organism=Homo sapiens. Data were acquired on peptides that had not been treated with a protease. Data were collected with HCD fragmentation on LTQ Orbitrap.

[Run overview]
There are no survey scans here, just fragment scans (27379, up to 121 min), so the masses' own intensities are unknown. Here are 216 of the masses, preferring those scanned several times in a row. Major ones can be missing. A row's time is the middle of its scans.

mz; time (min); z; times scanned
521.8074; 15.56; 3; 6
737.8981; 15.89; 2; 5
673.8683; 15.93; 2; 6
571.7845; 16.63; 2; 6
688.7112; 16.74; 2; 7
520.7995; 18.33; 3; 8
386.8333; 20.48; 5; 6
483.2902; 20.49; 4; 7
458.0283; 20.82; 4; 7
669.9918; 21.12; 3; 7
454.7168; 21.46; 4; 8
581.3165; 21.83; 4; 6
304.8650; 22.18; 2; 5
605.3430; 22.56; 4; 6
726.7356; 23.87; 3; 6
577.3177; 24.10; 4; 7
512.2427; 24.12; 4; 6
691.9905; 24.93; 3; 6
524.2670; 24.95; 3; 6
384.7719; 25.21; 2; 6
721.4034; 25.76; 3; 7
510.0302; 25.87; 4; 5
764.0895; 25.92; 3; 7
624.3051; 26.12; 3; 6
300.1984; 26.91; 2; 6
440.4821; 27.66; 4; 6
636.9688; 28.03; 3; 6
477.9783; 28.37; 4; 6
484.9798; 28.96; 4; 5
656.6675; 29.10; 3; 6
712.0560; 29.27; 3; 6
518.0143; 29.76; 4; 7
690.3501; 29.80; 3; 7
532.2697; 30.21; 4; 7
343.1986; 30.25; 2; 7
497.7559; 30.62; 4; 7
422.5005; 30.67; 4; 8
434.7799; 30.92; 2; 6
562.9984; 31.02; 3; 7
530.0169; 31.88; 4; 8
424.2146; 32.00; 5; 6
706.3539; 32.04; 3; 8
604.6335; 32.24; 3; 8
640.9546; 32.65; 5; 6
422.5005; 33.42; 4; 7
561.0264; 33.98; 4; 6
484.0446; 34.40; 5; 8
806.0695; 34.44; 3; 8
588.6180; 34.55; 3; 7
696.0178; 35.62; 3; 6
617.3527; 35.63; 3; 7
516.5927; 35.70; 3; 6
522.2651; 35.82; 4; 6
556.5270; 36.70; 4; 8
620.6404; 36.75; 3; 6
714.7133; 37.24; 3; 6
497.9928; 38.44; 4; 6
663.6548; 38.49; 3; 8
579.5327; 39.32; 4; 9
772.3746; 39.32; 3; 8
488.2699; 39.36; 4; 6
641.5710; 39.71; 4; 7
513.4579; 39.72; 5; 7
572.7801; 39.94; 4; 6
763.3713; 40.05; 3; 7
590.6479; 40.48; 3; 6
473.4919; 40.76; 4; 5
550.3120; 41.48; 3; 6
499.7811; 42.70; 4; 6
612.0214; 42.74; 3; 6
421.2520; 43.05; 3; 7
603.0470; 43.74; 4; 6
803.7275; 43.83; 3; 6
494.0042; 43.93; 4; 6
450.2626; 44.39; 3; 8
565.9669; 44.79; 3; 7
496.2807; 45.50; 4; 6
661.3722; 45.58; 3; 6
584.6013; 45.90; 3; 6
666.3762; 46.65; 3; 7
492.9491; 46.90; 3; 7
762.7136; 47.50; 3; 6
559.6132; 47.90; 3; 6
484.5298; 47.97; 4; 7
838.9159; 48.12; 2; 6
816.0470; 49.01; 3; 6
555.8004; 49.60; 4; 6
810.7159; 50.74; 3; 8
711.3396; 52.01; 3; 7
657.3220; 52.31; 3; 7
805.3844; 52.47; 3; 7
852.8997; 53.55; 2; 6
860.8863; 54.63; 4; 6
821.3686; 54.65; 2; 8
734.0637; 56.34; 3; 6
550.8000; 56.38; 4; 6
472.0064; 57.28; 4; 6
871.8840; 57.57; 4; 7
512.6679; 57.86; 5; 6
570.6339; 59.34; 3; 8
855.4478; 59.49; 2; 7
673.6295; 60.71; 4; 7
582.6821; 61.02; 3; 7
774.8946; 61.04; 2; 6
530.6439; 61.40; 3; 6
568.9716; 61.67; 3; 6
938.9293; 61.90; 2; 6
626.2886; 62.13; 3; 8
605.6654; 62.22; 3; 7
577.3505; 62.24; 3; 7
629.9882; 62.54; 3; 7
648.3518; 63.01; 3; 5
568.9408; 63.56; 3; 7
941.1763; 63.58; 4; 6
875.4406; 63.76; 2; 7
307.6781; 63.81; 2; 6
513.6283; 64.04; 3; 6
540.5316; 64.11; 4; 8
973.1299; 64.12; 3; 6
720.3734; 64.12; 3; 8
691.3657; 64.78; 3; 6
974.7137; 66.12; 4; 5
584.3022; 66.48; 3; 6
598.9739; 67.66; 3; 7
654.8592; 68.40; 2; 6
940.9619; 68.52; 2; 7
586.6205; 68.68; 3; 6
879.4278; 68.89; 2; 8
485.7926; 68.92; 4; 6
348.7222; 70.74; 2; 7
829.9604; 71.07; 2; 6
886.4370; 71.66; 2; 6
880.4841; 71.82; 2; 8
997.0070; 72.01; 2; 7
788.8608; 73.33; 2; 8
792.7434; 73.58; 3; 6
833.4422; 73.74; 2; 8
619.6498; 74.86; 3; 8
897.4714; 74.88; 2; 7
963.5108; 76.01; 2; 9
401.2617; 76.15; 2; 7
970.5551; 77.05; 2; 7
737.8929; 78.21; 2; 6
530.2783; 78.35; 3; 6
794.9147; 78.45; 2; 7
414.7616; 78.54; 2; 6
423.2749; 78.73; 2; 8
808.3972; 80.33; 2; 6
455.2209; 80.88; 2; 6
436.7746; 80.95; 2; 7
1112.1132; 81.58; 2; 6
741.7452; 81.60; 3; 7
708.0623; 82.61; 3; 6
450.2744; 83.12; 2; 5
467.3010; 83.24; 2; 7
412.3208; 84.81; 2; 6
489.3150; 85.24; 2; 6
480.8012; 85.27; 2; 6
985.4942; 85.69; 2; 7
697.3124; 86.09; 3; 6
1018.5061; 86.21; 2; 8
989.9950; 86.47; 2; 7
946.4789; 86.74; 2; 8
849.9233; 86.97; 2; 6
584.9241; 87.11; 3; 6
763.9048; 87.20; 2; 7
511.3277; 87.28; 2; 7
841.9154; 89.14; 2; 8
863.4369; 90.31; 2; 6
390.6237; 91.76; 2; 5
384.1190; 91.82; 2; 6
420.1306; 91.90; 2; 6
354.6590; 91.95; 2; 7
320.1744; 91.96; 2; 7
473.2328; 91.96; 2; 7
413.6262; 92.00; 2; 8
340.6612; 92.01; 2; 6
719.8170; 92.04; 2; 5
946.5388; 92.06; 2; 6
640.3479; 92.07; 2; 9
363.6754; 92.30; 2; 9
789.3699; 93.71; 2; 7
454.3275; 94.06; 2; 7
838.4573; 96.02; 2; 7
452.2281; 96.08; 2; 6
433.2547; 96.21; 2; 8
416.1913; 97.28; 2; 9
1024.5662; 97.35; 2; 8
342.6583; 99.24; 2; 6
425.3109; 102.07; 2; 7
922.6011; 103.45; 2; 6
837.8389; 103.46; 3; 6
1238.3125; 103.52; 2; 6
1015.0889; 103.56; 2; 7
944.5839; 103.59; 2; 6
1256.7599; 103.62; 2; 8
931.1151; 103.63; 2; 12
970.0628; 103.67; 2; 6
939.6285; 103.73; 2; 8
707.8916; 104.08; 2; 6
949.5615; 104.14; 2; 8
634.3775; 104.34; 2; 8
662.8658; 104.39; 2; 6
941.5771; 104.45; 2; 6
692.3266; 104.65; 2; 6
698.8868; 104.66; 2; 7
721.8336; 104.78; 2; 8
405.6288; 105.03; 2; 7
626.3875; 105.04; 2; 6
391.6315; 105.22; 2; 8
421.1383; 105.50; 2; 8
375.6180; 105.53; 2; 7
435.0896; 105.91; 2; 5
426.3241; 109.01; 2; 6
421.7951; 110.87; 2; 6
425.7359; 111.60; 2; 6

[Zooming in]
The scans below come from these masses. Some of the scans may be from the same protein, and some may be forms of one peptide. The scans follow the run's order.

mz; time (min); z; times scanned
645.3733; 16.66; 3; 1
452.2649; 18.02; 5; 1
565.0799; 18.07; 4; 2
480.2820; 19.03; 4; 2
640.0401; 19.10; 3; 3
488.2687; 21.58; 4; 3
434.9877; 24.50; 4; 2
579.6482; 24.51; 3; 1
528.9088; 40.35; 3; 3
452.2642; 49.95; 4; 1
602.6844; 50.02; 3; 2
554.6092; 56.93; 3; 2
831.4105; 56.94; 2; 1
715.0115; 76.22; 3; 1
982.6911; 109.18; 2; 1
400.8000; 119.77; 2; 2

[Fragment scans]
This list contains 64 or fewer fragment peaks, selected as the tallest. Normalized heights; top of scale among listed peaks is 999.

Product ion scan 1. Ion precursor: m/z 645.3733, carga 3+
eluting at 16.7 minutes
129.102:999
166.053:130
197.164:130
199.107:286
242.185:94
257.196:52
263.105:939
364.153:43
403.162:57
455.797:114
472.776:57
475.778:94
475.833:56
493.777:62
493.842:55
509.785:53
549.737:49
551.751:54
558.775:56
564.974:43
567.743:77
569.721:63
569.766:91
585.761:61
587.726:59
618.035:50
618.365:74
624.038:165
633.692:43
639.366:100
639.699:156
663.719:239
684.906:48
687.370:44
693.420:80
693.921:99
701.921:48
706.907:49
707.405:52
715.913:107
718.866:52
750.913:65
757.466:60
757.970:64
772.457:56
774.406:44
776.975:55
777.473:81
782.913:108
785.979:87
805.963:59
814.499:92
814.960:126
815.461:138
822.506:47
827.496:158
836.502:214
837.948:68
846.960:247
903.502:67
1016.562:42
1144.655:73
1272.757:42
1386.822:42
Peptide: KIKKYRLQQAQKGTPM[Oxidation]
Confidence: 99%
Competing matches: none close
From: Intercellular adhesion molecule 1 (ICAM1, P05362)
Fragment assignments: 166.053 (y_1), 199.107 (y_2-CH4SO), 242.185 (b_2), 257.196 (KK internal), 263.105 (y_2), 364.153 (y_3), 403.162 (y_4-H2O), 564.974 (y_14^3), 624.038 (precursor-CH4SO^3), 639.366 (precursor-H2O^3), 639.699 (precursor-NH3^3), 684.906 (b_11-NH3^2), 693.420 (b_11^2), 693.921 (b_11^2 M+1), 718.866 (y_12^2), 750.913 (y_13-CH4SO^2), 757.466 (b_12^2), 757.970 (b_12^2 M+1), 774.406 (y_13-NH3^2), 776.975 (b_13-H2O^2), 777.473 (b_13-H2O^2 M+1), 782.913 (y_13^2), 785.979 (b_13^2), 814.960 (y_14-CH4SO^2), 815.461 (y_14-CH4SO^2 M+1), 827.496 (b_14-H2O^2), 836.502 (b_14^2), 837.948 (y_14-H2O^2), 846.960 (y_14^2), 903.502 (y_15^2)

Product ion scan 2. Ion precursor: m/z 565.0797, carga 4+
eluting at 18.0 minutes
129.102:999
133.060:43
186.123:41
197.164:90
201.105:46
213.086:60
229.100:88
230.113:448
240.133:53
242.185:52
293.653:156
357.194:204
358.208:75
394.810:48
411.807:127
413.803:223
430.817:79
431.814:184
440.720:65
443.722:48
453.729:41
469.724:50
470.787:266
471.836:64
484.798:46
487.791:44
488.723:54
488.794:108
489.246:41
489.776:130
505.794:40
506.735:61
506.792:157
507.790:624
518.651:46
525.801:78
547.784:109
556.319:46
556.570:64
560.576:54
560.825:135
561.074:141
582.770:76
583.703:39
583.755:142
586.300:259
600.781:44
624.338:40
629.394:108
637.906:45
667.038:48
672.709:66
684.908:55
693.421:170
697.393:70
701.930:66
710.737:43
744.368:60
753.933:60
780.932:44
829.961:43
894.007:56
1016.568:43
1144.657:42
Compared with scan 1, this peptide measures about 323.19 Da heavier. The peaks in common include that scan's b_2 and b_11^2. Shifted by that mass, divided by the ion's charge: scan 1's y_1 to 489.246 (y_4 here), y_2 to 586.300 (y_5 here), y_14^3 to 672.709 (y_17^3 here).
Peptide: KIKKYRLQQAQKGTPMKPN
Confidence: 99%
Competing matches: none close
From: Intercellular adhesion molecule 1 (ICAM1, P05362)
Fragment assignments: 133.060 (y_1), 213.086 (y_2-NH3), 230.113 (y_2), 242.185 (b_2), 293.653 (y_5^2), 357.194 (PMK internal), 358.208 (y_3), 489.246 (y_4), 560.576 (precursor-H2O^4), 560.825 (precursor-NH3^4), 561.074 (precursor-NH3^4 M+1), 586.300 (y_5), 629.394 (b_10^2), 672.709 (y_17^3), 684.908 (b_11-NH3^2), 693.421 (b_11^2), 744.368 (y_7)

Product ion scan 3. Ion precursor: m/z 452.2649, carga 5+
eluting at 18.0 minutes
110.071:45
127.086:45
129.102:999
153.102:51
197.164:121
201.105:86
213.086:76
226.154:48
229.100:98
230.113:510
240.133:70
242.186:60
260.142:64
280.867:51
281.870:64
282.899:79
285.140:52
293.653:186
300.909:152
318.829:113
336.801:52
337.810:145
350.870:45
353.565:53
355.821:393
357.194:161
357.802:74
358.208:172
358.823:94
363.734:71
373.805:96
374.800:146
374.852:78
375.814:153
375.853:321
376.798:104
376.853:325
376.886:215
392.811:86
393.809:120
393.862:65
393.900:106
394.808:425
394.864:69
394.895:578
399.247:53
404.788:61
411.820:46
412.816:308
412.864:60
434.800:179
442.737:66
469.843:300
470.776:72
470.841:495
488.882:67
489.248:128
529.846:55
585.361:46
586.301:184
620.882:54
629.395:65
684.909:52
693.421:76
The same neutral mass as scan 2, at another charge and at about the same time. Shared peaks include scan 2's b_2, b_10^2, b_11^2, y_2, y_3, y_4, y_5 and y_5^2.
Peptide: KIKKYRLQQAQKGTPMKPN
Confidence: 90%
Competing matches: none close
From: Intercellular adhesion molecule 1 (ICAM1, P05362)
Fragment assignments: 213.086 (y_2-NH3), 230.113 (y_2), 242.186 (b_2), 285.140 (y_5-NH3^2), 293.653 (y_5^2), 353.565 (b_8^3), 358.208 (y_3), 489.248 (y_4), 529.846 (b_8^2), 585.361 (b_9-NH3^2), 586.301 (y_5), 620.882 (b_10-NH3^2), 629.395 (b_10^2), 684.909 (b_11-NH3^2), 693.421 (b_11^2)

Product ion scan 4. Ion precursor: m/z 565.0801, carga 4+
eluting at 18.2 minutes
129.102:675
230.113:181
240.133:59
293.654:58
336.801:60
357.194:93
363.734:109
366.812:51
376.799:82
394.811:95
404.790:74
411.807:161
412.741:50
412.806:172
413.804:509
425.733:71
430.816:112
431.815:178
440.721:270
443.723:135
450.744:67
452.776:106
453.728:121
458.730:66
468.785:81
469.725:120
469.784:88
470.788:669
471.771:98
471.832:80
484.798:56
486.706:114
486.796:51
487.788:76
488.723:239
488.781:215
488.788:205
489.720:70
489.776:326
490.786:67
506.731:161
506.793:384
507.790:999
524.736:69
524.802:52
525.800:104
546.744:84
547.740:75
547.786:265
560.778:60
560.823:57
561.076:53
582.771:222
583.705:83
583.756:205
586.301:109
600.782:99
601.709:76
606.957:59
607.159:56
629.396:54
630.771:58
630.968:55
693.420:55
The same precursor as scan 2 and at about the same time. Shared peaks include that scan's b_10^2, b_11^2, y_2, y_5 and y_5^2.
Peptide: KIKKYRLQQAQKGTPMKPN
Confidence: 60%
Competing matches: none close
From: Intercellular adhesion molecule 1 (ICAM1, P05362), if the peptide is right
Fragment assignments: 230.113 (y_2), 293.654 (y_5^2), 560.823 (precursor-NH3^4), 561.076 (precursor-NH3^4 M+1), 586.301 (y_5), 629.396 (b_10^2), 693.420 (b_11^2)

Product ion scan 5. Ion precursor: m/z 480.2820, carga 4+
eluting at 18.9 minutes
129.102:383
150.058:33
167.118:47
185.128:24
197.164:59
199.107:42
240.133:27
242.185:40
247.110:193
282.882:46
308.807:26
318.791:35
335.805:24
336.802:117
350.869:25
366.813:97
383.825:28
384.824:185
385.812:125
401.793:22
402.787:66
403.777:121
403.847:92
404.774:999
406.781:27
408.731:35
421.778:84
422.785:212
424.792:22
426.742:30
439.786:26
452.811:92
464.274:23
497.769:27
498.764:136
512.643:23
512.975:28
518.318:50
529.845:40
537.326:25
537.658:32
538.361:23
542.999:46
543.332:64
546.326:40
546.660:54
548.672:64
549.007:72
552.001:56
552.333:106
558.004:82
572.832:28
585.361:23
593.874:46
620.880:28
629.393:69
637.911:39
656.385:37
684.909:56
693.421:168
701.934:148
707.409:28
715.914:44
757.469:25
Compared with scan 1, the neutral mass is about 16.00 Da lighter. Shared peaks include scan 1's b_2, b_11^2 and b_12^2. Moved by the same mass: scan 1's y_1 to 150.058, y_2 to 247.110.
Peptide: KIKKYRLQQAQKGTPM
Confidence: 99%
Competing matches: none close
From: Intercellular adhesion molecule 1 (ICAM1, P05362)
Fragment assignments: 150.058 (y_1), 242.185 (b_2), 247.110 (y_2), 529.845 (b_8^2), 558.004 (b_14^3), 585.361 (b_9-NH3^2), 593.874 (b_9^2), 620.880 (b_10-NH3^2), 629.393 (b_10^2), 684.909 (b_11-NH3^2), 693.421 (b_11^2), 757.469 (b_12^2)

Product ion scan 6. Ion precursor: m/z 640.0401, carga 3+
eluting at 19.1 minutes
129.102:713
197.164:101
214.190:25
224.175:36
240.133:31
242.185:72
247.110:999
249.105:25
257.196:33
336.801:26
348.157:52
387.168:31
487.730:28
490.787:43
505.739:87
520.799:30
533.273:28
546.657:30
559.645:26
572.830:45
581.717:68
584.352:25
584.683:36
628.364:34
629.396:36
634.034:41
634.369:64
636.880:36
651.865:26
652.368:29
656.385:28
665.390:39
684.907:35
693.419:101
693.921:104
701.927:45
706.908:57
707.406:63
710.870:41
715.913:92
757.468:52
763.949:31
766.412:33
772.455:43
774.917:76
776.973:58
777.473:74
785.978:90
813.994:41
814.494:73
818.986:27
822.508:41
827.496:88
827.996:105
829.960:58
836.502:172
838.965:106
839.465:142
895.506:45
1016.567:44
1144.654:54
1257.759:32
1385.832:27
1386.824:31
Same neutral mass as scan 5, at another charge and at about the same time. Recurring here: that scan's b_2, b_10^2, b_11^2, b_12^2 and y_2.
Peptide: KIKKYRLQQAQKGTPM
Confidence: 99%
Competing matches: none close
From: Intercellular adhesion molecule 1 (ICAM1, P05362)
Fragment assignments: 214.190 (a_2), 224.175 (b_2-H2O), 242.185 (b_2), 247.110 (y_2), 257.196 (KK internal), 348.157 (y_3), 387.168 (y_4-H2O), 533.273 (y_5), 559.645 (y_14^3), 629.396 (b_10^2), 634.034 (precursor-H2O^3), 634.369 (precursor-H2O^3 M+1), 684.907 (b_11-NH3^2), 693.419 (b_11^2), 693.921 (b_11^2 M+1), 710.870 (y_12^2), 757.468 (b_12^2), 774.917 (y_13^2), 776.973 (b_13-H2O^2), 777.473 (b_13-H2O^2 M+1), 785.978 (b_13^2), 827.496 (b_14-H2O^2), 827.996 (b_14-NH3^2), 829.960 (y_14-H2O^2), 836.502 (b_14^2), 838.965 (y_14^2), 839.465 (y_14^2 M+1), 895.506 (y_15^2), 1385.832 (b_11), 1386.824 (b_11 M+1)

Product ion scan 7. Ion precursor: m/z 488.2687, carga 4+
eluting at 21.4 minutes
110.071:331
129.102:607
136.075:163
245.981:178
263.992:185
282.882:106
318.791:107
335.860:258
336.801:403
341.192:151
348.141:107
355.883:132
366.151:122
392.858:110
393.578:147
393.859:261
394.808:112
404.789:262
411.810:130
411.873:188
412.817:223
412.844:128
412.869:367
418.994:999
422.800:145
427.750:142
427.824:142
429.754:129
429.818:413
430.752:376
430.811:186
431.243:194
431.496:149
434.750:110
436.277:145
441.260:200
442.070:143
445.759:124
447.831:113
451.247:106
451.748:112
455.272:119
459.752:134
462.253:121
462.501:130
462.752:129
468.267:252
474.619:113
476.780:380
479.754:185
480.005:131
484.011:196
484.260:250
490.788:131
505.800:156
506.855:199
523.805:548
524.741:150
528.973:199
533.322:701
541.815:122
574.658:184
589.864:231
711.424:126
Peptide: NNHYDKILAHSRIRGR
Confidence: 99%
Competing matches: none close
From: Periostin (POSTN, Q15063)
Fragment assignments: 110.071 (H immonium), 136.075 (Y immonium), 348.141 (b_3-H2O), 355.883 (y_9^3), 366.151 (b_3), 393.578 (y_10^3), 431.243 (y_14^4), 431.496 (y_14^4 M+1), 436.277 (y_11^3), 441.260 (y_7^2), 468.267 (y_8-NH3^2), 474.619 (y_12^3), 476.780 (y_8^2), 484.011 (precursor-NH3^4), 484.260 (precursor-NH3^4 M+1), 528.973 (y_13^3), 533.322 (y_9^2), 574.658 (y_14^3), 589.864 (y_10^2), 711.424 (y_12^2)

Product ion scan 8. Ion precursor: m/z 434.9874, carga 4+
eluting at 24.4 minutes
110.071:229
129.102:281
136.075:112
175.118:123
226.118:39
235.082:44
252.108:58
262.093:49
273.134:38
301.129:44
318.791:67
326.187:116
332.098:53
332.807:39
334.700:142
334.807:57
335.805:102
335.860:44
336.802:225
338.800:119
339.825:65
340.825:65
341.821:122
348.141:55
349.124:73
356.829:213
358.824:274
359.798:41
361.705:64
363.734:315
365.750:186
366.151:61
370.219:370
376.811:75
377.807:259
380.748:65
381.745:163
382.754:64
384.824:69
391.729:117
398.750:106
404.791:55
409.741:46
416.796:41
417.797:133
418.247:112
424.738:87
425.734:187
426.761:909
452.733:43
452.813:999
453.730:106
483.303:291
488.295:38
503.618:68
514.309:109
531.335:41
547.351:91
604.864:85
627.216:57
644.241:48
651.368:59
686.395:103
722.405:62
Compared with scan 7, this peptide measures about 213.13 Da lighter. Recurring here: scan 7's b_3. Shifted by that mass, divided by the ion's charge: that scan's y_7^2 to 334.700 (y_5^2 here), y_8^2 to 370.219 (y_6^2 here), y_9^2 to 426.761 (y_7^2 here), y_10^2 to 483.303 (y_8^2 here), y_12^2 to 604.864 (y_10^2 here).
Peptide: NNHYDKILAHSRIR
Confidence: 99%
Competing matches: none close
From: Periostin (POSTN, Q15063)
Fragment assignments: 110.071 (H immonium), 136.075 (Y immonium), 175.118 (y_1), 326.187 (y_5-NH3^2), 334.700 (y_5^2), 348.141 (b_3-H2O), 349.124 (b_3-NH3), 361.705 (y_6-NH3^2), 366.151 (b_3), 370.219 (y_6^2), 418.247 (y_7-NH3^2), 426.761 (y_7^2), 483.303 (y_8^2), 503.618 (y_12^3), 514.309 (y_4-NH3), 531.335 (y_4), 547.351 (y_9^2), 604.864 (y_10^2), 627.216 (b_5-NH3), 644.241 (b_5), 651.368 (y_5-NH3), 686.395 (y_11^2), 722.405 (y_6-NH3)

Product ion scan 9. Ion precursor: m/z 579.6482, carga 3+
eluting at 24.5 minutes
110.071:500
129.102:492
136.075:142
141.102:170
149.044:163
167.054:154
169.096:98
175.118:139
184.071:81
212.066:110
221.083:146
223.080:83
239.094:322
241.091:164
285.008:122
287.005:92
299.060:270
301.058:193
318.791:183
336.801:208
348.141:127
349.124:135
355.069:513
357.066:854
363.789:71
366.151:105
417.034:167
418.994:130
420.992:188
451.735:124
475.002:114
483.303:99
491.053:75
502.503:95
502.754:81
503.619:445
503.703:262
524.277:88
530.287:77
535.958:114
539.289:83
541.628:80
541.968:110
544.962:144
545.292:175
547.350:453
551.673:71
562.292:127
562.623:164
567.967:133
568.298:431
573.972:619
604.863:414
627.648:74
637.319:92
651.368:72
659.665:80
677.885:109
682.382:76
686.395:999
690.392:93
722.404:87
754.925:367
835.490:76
Same neutral mass as scan 8, at another charge and at about the same time. Recurring here: that scan's b_3, y_1, y_8^2, y_9^2, y_10^2, y_11^2 and y_12^3.
Peptide: NNHYDKILAHSRIR
Confidence: 90%
Competing matches: none close
From: Periostin (POSTN, Q15063)
Fragment assignments: 110.071 (H immonium), 136.075 (Y immonium), 175.118 (y_1), 212.066 (b_2-NH3), 348.141 (b_3-H2O), 349.124 (b_3-NH3), 366.151 (b_3), 483.303 (y_8^2), 503.619 (y_12^3), 547.350 (y_9^2), 573.972 (precursor-NH3^3), 604.863 (y_10^2), 651.368 (y_5-NH3), 677.885 (y_11-NH3^2), 686.395 (y_11^2), 722.404 (y_6-NH3), 754.925 (y_12^2), 835.490 (y_7-NH3)

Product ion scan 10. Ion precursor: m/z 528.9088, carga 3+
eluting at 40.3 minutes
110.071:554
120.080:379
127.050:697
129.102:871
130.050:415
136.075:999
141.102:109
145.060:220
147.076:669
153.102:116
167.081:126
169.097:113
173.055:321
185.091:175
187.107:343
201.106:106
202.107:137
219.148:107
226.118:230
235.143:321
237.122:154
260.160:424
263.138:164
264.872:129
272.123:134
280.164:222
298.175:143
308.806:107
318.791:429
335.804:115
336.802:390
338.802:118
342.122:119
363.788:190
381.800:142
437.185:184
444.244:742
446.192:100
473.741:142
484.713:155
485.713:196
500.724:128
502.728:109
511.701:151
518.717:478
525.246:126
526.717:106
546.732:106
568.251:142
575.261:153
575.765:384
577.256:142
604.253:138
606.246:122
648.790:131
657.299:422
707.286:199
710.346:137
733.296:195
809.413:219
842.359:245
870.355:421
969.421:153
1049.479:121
Peptide: GDVYTCHVEHPSLQ
Confidence: 99%
Competing matches: none close
From: HLA class II histocompatibility antigen, DQ beta 1 chain (HLA-DQB1, P01920)
Fragment assignments: 110.071 (H immonium), 130.050 (y_1-NH3), 136.075 (Y immonium), 145.060 (a_2), 147.076 (y_1), 173.055 (b_2), 260.160 (y_2), 272.123 (b_3), 280.164 (PSL-H2O internal), 298.175 (PSL internal), 342.122 (TCH internal), 444.244 (y_4), 473.741 (y_8^2), 525.246 (y_9^2), 575.765 (y_10^2), 648.790 (y_11-NH3^2), 657.299 (y_11^2), 710.346 (y_6), 809.413 (y_7), 1049.479 (y_9)

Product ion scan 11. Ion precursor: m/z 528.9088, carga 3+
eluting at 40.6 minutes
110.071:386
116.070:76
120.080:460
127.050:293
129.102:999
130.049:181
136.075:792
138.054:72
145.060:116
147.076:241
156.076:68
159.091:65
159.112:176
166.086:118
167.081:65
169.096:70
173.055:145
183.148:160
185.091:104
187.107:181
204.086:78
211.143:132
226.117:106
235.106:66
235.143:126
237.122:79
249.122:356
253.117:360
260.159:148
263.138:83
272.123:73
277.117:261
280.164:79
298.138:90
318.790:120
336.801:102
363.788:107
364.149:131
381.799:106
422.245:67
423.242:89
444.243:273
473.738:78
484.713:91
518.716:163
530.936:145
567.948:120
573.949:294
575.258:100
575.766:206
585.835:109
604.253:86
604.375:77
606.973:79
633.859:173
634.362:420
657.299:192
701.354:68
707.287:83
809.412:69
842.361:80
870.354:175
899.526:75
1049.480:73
The same precursor as scan 10 and at about the same time. Shared peaks include that scan's y_1, y_2, y_4, y_7, y_8^2, y_9, y_10^2 and y_11^2.
Peptide: GDVYTCHVEHPSLQ
Confidence: 99%
Competing matches: none close
From: HLA class II histocompatibility antigen, DQ beta 1 chain (HLA-DQB1, P01920)
Fragment assignments: 110.071 (H immonium), 130.049 (y_1-NH3), 136.075 (Y immonium), 145.060 (a_2), 147.076 (y_1), 173.055 (b_2), 260.159 (y_2), 272.123 (b_3), 444.243 (y_4), 473.738 (y_8^2), 575.766 (y_10^2), 657.299 (y_11^2), 809.412 (y_7), 1049.480 (y_9)

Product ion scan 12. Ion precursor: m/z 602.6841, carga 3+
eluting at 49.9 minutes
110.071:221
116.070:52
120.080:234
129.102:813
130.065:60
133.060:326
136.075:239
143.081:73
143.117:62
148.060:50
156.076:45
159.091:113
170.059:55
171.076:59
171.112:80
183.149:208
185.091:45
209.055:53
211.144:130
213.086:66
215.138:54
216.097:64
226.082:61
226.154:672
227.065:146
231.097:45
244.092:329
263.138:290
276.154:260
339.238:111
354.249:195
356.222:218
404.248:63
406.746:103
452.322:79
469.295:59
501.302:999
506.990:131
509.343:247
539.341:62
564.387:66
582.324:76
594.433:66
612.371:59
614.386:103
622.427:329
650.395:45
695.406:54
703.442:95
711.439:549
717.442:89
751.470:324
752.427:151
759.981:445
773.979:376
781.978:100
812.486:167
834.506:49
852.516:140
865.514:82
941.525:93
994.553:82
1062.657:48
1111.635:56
Peptide: DQPKLLGIETPLPKKE
Confidence: 99%
Competing matches: none close
From: Intercellular adhesion molecule 1 (ICAM1, P05362)
Fragment assignments: 148.060 (y_1), 216.097 (a_2), 226.082 (b_2-H2O), 227.065 (b_2-NH3), 244.092 (b_2), 276.154 (y_2), 339.238 (PKL internal), 354.249 (PKK internal), 356.222 (y_6^2), 404.248 (y_3), 406.746 (y_7^2), 452.322 (PKLL internal), 501.302 (y_4), 509.343 (PKLLG internal), 564.387 (PLPKK internal), 582.324 (b_5), 614.386 (y_5), 622.427 (PKLLGI internal), 695.406 (b_6), 711.439 (y_6), 752.427 (b_7), 781.978 (y_14^2), 812.486 (y_7), 865.514 (b_8), 941.525 (y_8), 994.553 (b_9), 1111.635 (y_10)

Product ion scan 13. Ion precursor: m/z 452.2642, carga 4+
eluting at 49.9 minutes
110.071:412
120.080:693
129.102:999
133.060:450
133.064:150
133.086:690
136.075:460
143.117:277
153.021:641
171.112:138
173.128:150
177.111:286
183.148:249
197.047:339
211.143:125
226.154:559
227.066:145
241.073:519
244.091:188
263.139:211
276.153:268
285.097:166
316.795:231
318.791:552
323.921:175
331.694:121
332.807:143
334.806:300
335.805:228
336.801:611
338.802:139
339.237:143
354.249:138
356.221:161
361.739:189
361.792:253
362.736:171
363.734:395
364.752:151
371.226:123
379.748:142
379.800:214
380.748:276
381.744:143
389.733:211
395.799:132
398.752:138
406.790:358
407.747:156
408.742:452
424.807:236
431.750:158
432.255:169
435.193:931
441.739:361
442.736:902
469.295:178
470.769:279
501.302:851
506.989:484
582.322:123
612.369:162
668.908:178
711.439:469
Same neutral mass as scan 12, at another charge and at about the same time. The peaks in common include that scan's b_2, b_5, y_2, y_4, y_6 and y_6^2.
Peptide: DQPKLLGIETPLPKKE
Confidence: 90%
Competing matches: none close
From: Intercellular adhesion molecule 1 (ICAM1, P05362)
Fragment assignments: 227.066 (b_2-NH3), 244.091 (b_2), 276.153 (y_2), 356.221 (y_6^2), 501.302 (y_4), 582.322 (b_5), 711.439 (y_6)

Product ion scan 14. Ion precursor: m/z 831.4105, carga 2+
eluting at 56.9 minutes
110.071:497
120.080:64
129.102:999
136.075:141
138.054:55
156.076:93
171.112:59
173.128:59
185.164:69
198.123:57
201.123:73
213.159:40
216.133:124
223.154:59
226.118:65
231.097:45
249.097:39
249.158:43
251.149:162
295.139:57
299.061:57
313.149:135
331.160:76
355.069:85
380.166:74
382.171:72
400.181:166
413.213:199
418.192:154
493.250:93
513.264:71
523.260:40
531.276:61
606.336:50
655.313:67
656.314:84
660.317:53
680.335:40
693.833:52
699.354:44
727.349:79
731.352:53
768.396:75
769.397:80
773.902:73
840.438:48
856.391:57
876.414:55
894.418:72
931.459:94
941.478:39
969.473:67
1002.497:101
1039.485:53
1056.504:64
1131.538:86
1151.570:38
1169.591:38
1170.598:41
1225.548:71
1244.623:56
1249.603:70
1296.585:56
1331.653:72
Peptide: DSKSLEAYLNQHLSG
Confidence: 99%
Competing matches: none close
From: Acyl-CoA dehydrogenase family member 11 (ACAD11, Q709F0)
Fragment assignments: 110.071 (H immonium), 136.075 (Y immonium), 173.128 (SL-CO internal), 198.123 (SK-H2O internal), 201.123 (SL internal), 216.133 (SK internal), 223.154 (HL-CO internal), 251.149 (HL internal), 313.149 (b_3-H2O), 331.160 (b_3), 380.166 (NQH internal), 400.181 (b_4-H2O), 413.213 (y_4), 418.192 (b_4), 493.250 (LNQH internal), 513.264 (b_5-H2O), 523.260 (y_5-H2O), 531.276 (b_5), 655.313 (y_6), 660.317 (b_6), 693.833 (b_12^2), 731.352 (b_7), 768.396 (y_7), 876.414 (b_8-H2O), 894.418 (b_8), 931.459 (y_8), 1002.497 (y_9), 1131.538 (y_10), 1244.623 (y_11), 1249.603 (b_11), 1331.653 (y_12)

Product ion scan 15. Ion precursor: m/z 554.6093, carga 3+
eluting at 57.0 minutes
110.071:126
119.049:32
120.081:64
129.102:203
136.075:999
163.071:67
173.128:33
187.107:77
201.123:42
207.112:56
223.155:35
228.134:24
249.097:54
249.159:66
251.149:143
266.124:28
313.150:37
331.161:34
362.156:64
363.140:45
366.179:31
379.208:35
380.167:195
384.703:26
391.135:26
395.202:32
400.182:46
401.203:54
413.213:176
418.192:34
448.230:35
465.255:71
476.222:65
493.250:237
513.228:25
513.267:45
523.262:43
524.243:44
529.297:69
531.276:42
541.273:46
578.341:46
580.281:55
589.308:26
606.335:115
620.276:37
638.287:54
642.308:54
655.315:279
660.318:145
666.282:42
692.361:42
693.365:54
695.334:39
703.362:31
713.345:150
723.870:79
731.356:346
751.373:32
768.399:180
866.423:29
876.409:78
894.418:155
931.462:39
The same neutral mass as scan 14, at another charge and at about the same time. The peaks in common include scan 14's b_5, b_6, b_7, b_8, y_4, y_6, y_7 and y_8.
Peptide: DSKSLEAYLNQHLSG
Confidence: 99%
Competing matches: none close
From: Acyl-CoA dehydrogenase family member 11 (ACAD11, Q709F0)
Fragment assignments: 110.071 (H immonium), 136.075 (Y immonium), 163.071 (y_2), 173.128 (SL-CO internal), 201.123 (SL internal), 207.112 (y_4^2), 223.155 (HL-CO internal), 228.134 (LN internal), 251.149 (HL internal), 266.124 (QH internal), 313.150 (b_3-H2O), 331.161 (b_3), 366.179 (b_7^2), 379.208 (QHL internal), 380.167 (NQH internal), 384.703 (y_7^2), 395.202 (y_4-H2O), 400.182 (b_4-H2O), 401.203 (SLEA internal), 413.213 (y_4), 418.192 (b_4), 493.250 (LNQH internal), 513.267 (b_5-H2O), 523.262 (y_5-H2O), 524.243 (y_5-NH3), 531.276 (b_5), 541.273 (y_5), 638.287 (y_6-NH3), 642.308 (b_6-H2O), 655.315 (y_6), 660.318 (b_6), 703.362 (a_7), 713.345 (b_7-H2O), 731.356 (b_7), 751.373 (y_7-NH3), 768.399 (y_7), 866.423 (a_8), 876.409 (b_8-H2O), 894.418 (b_8), 931.462 (y_8)

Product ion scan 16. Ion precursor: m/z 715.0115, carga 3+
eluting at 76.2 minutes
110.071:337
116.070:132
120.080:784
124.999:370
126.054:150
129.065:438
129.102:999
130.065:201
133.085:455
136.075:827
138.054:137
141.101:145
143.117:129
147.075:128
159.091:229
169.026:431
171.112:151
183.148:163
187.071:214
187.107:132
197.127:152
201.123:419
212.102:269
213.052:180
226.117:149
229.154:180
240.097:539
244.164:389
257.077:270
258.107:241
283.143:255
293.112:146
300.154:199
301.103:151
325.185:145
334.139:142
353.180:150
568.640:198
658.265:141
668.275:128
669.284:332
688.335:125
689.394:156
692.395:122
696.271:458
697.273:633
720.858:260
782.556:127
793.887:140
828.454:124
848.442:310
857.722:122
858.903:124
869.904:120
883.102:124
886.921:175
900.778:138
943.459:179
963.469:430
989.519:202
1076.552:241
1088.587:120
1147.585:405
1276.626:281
Peptide: unidentified

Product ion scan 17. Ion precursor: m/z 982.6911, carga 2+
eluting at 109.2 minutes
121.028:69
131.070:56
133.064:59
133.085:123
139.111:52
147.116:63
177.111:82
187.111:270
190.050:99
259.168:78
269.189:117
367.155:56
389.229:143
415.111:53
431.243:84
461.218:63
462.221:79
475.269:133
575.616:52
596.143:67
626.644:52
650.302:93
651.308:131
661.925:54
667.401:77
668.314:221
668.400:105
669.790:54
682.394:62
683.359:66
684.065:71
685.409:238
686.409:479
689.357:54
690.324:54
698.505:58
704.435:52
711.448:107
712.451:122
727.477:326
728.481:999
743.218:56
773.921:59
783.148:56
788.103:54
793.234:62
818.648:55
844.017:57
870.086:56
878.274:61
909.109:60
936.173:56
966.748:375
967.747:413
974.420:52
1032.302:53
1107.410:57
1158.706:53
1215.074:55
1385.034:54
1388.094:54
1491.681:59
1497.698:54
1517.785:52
Peptide: not identified

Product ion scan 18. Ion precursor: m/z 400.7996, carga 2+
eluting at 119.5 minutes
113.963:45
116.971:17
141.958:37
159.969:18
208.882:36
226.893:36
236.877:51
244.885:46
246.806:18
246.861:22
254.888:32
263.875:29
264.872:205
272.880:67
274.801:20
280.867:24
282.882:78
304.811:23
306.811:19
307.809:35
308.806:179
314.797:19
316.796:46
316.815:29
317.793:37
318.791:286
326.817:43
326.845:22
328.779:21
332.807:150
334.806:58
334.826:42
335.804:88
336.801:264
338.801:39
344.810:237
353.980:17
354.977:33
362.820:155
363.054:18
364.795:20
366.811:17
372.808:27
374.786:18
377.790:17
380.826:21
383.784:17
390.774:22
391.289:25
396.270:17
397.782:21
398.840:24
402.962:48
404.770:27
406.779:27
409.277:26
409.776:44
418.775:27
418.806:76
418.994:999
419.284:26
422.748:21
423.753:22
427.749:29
Peptide: unassigned

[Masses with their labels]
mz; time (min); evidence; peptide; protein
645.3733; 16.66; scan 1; KIKKYRLQQAQKGTPM[Oxidation]; ICAM1
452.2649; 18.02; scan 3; KIKKYRLQQAQKGTPMKPN; ICAM1
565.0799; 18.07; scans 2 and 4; KIKKYRLQQAQKGTPMKPN; ICAM1
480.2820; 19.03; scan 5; KIKKYRLQQAQKGTPM; ICAM1
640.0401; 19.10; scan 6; KIKKYRLQQAQKGTPM; ICAM1
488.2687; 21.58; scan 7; NNHYDKILAHSRIRGR; POSTN
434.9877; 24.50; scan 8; NNHYDKILAHSRIR; POSTN
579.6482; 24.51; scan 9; NNHYDKILAHSRIR; POSTN
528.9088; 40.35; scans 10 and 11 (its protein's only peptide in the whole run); GDVYTCHVEHPSLQ; HLA-DQB1 (rests on one peptide)
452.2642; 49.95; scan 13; DQPKLLGIETPLPKKE; ICAM1
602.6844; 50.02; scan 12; DQPKLLGIETPLPKKE; ICAM1
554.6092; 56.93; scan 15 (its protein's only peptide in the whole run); DSKSLEAYLNQHLSG; ACAD11 (rests on one peptide)
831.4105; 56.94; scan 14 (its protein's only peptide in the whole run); DSKSLEAYLNQHLSG; ACAD11 (rests on one peptide)
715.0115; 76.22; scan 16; unassigned; -
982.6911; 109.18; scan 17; unassigned; -
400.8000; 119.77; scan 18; unassigned; -

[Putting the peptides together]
- Scans 1, 2, 3, 5, 6, 12 and 13: 3 peptides of Intercellular adhesion molecule 1 (ICAM1, P05362). These scans cover residues 53-68 and 508-526 of its 532 residues. Scan 4 may belong here too.
- Scans 7, 8 and 9: 2 peptides of Periostin (POSTN, Q15063). These scans cover residues 22-37 of its 836 residues.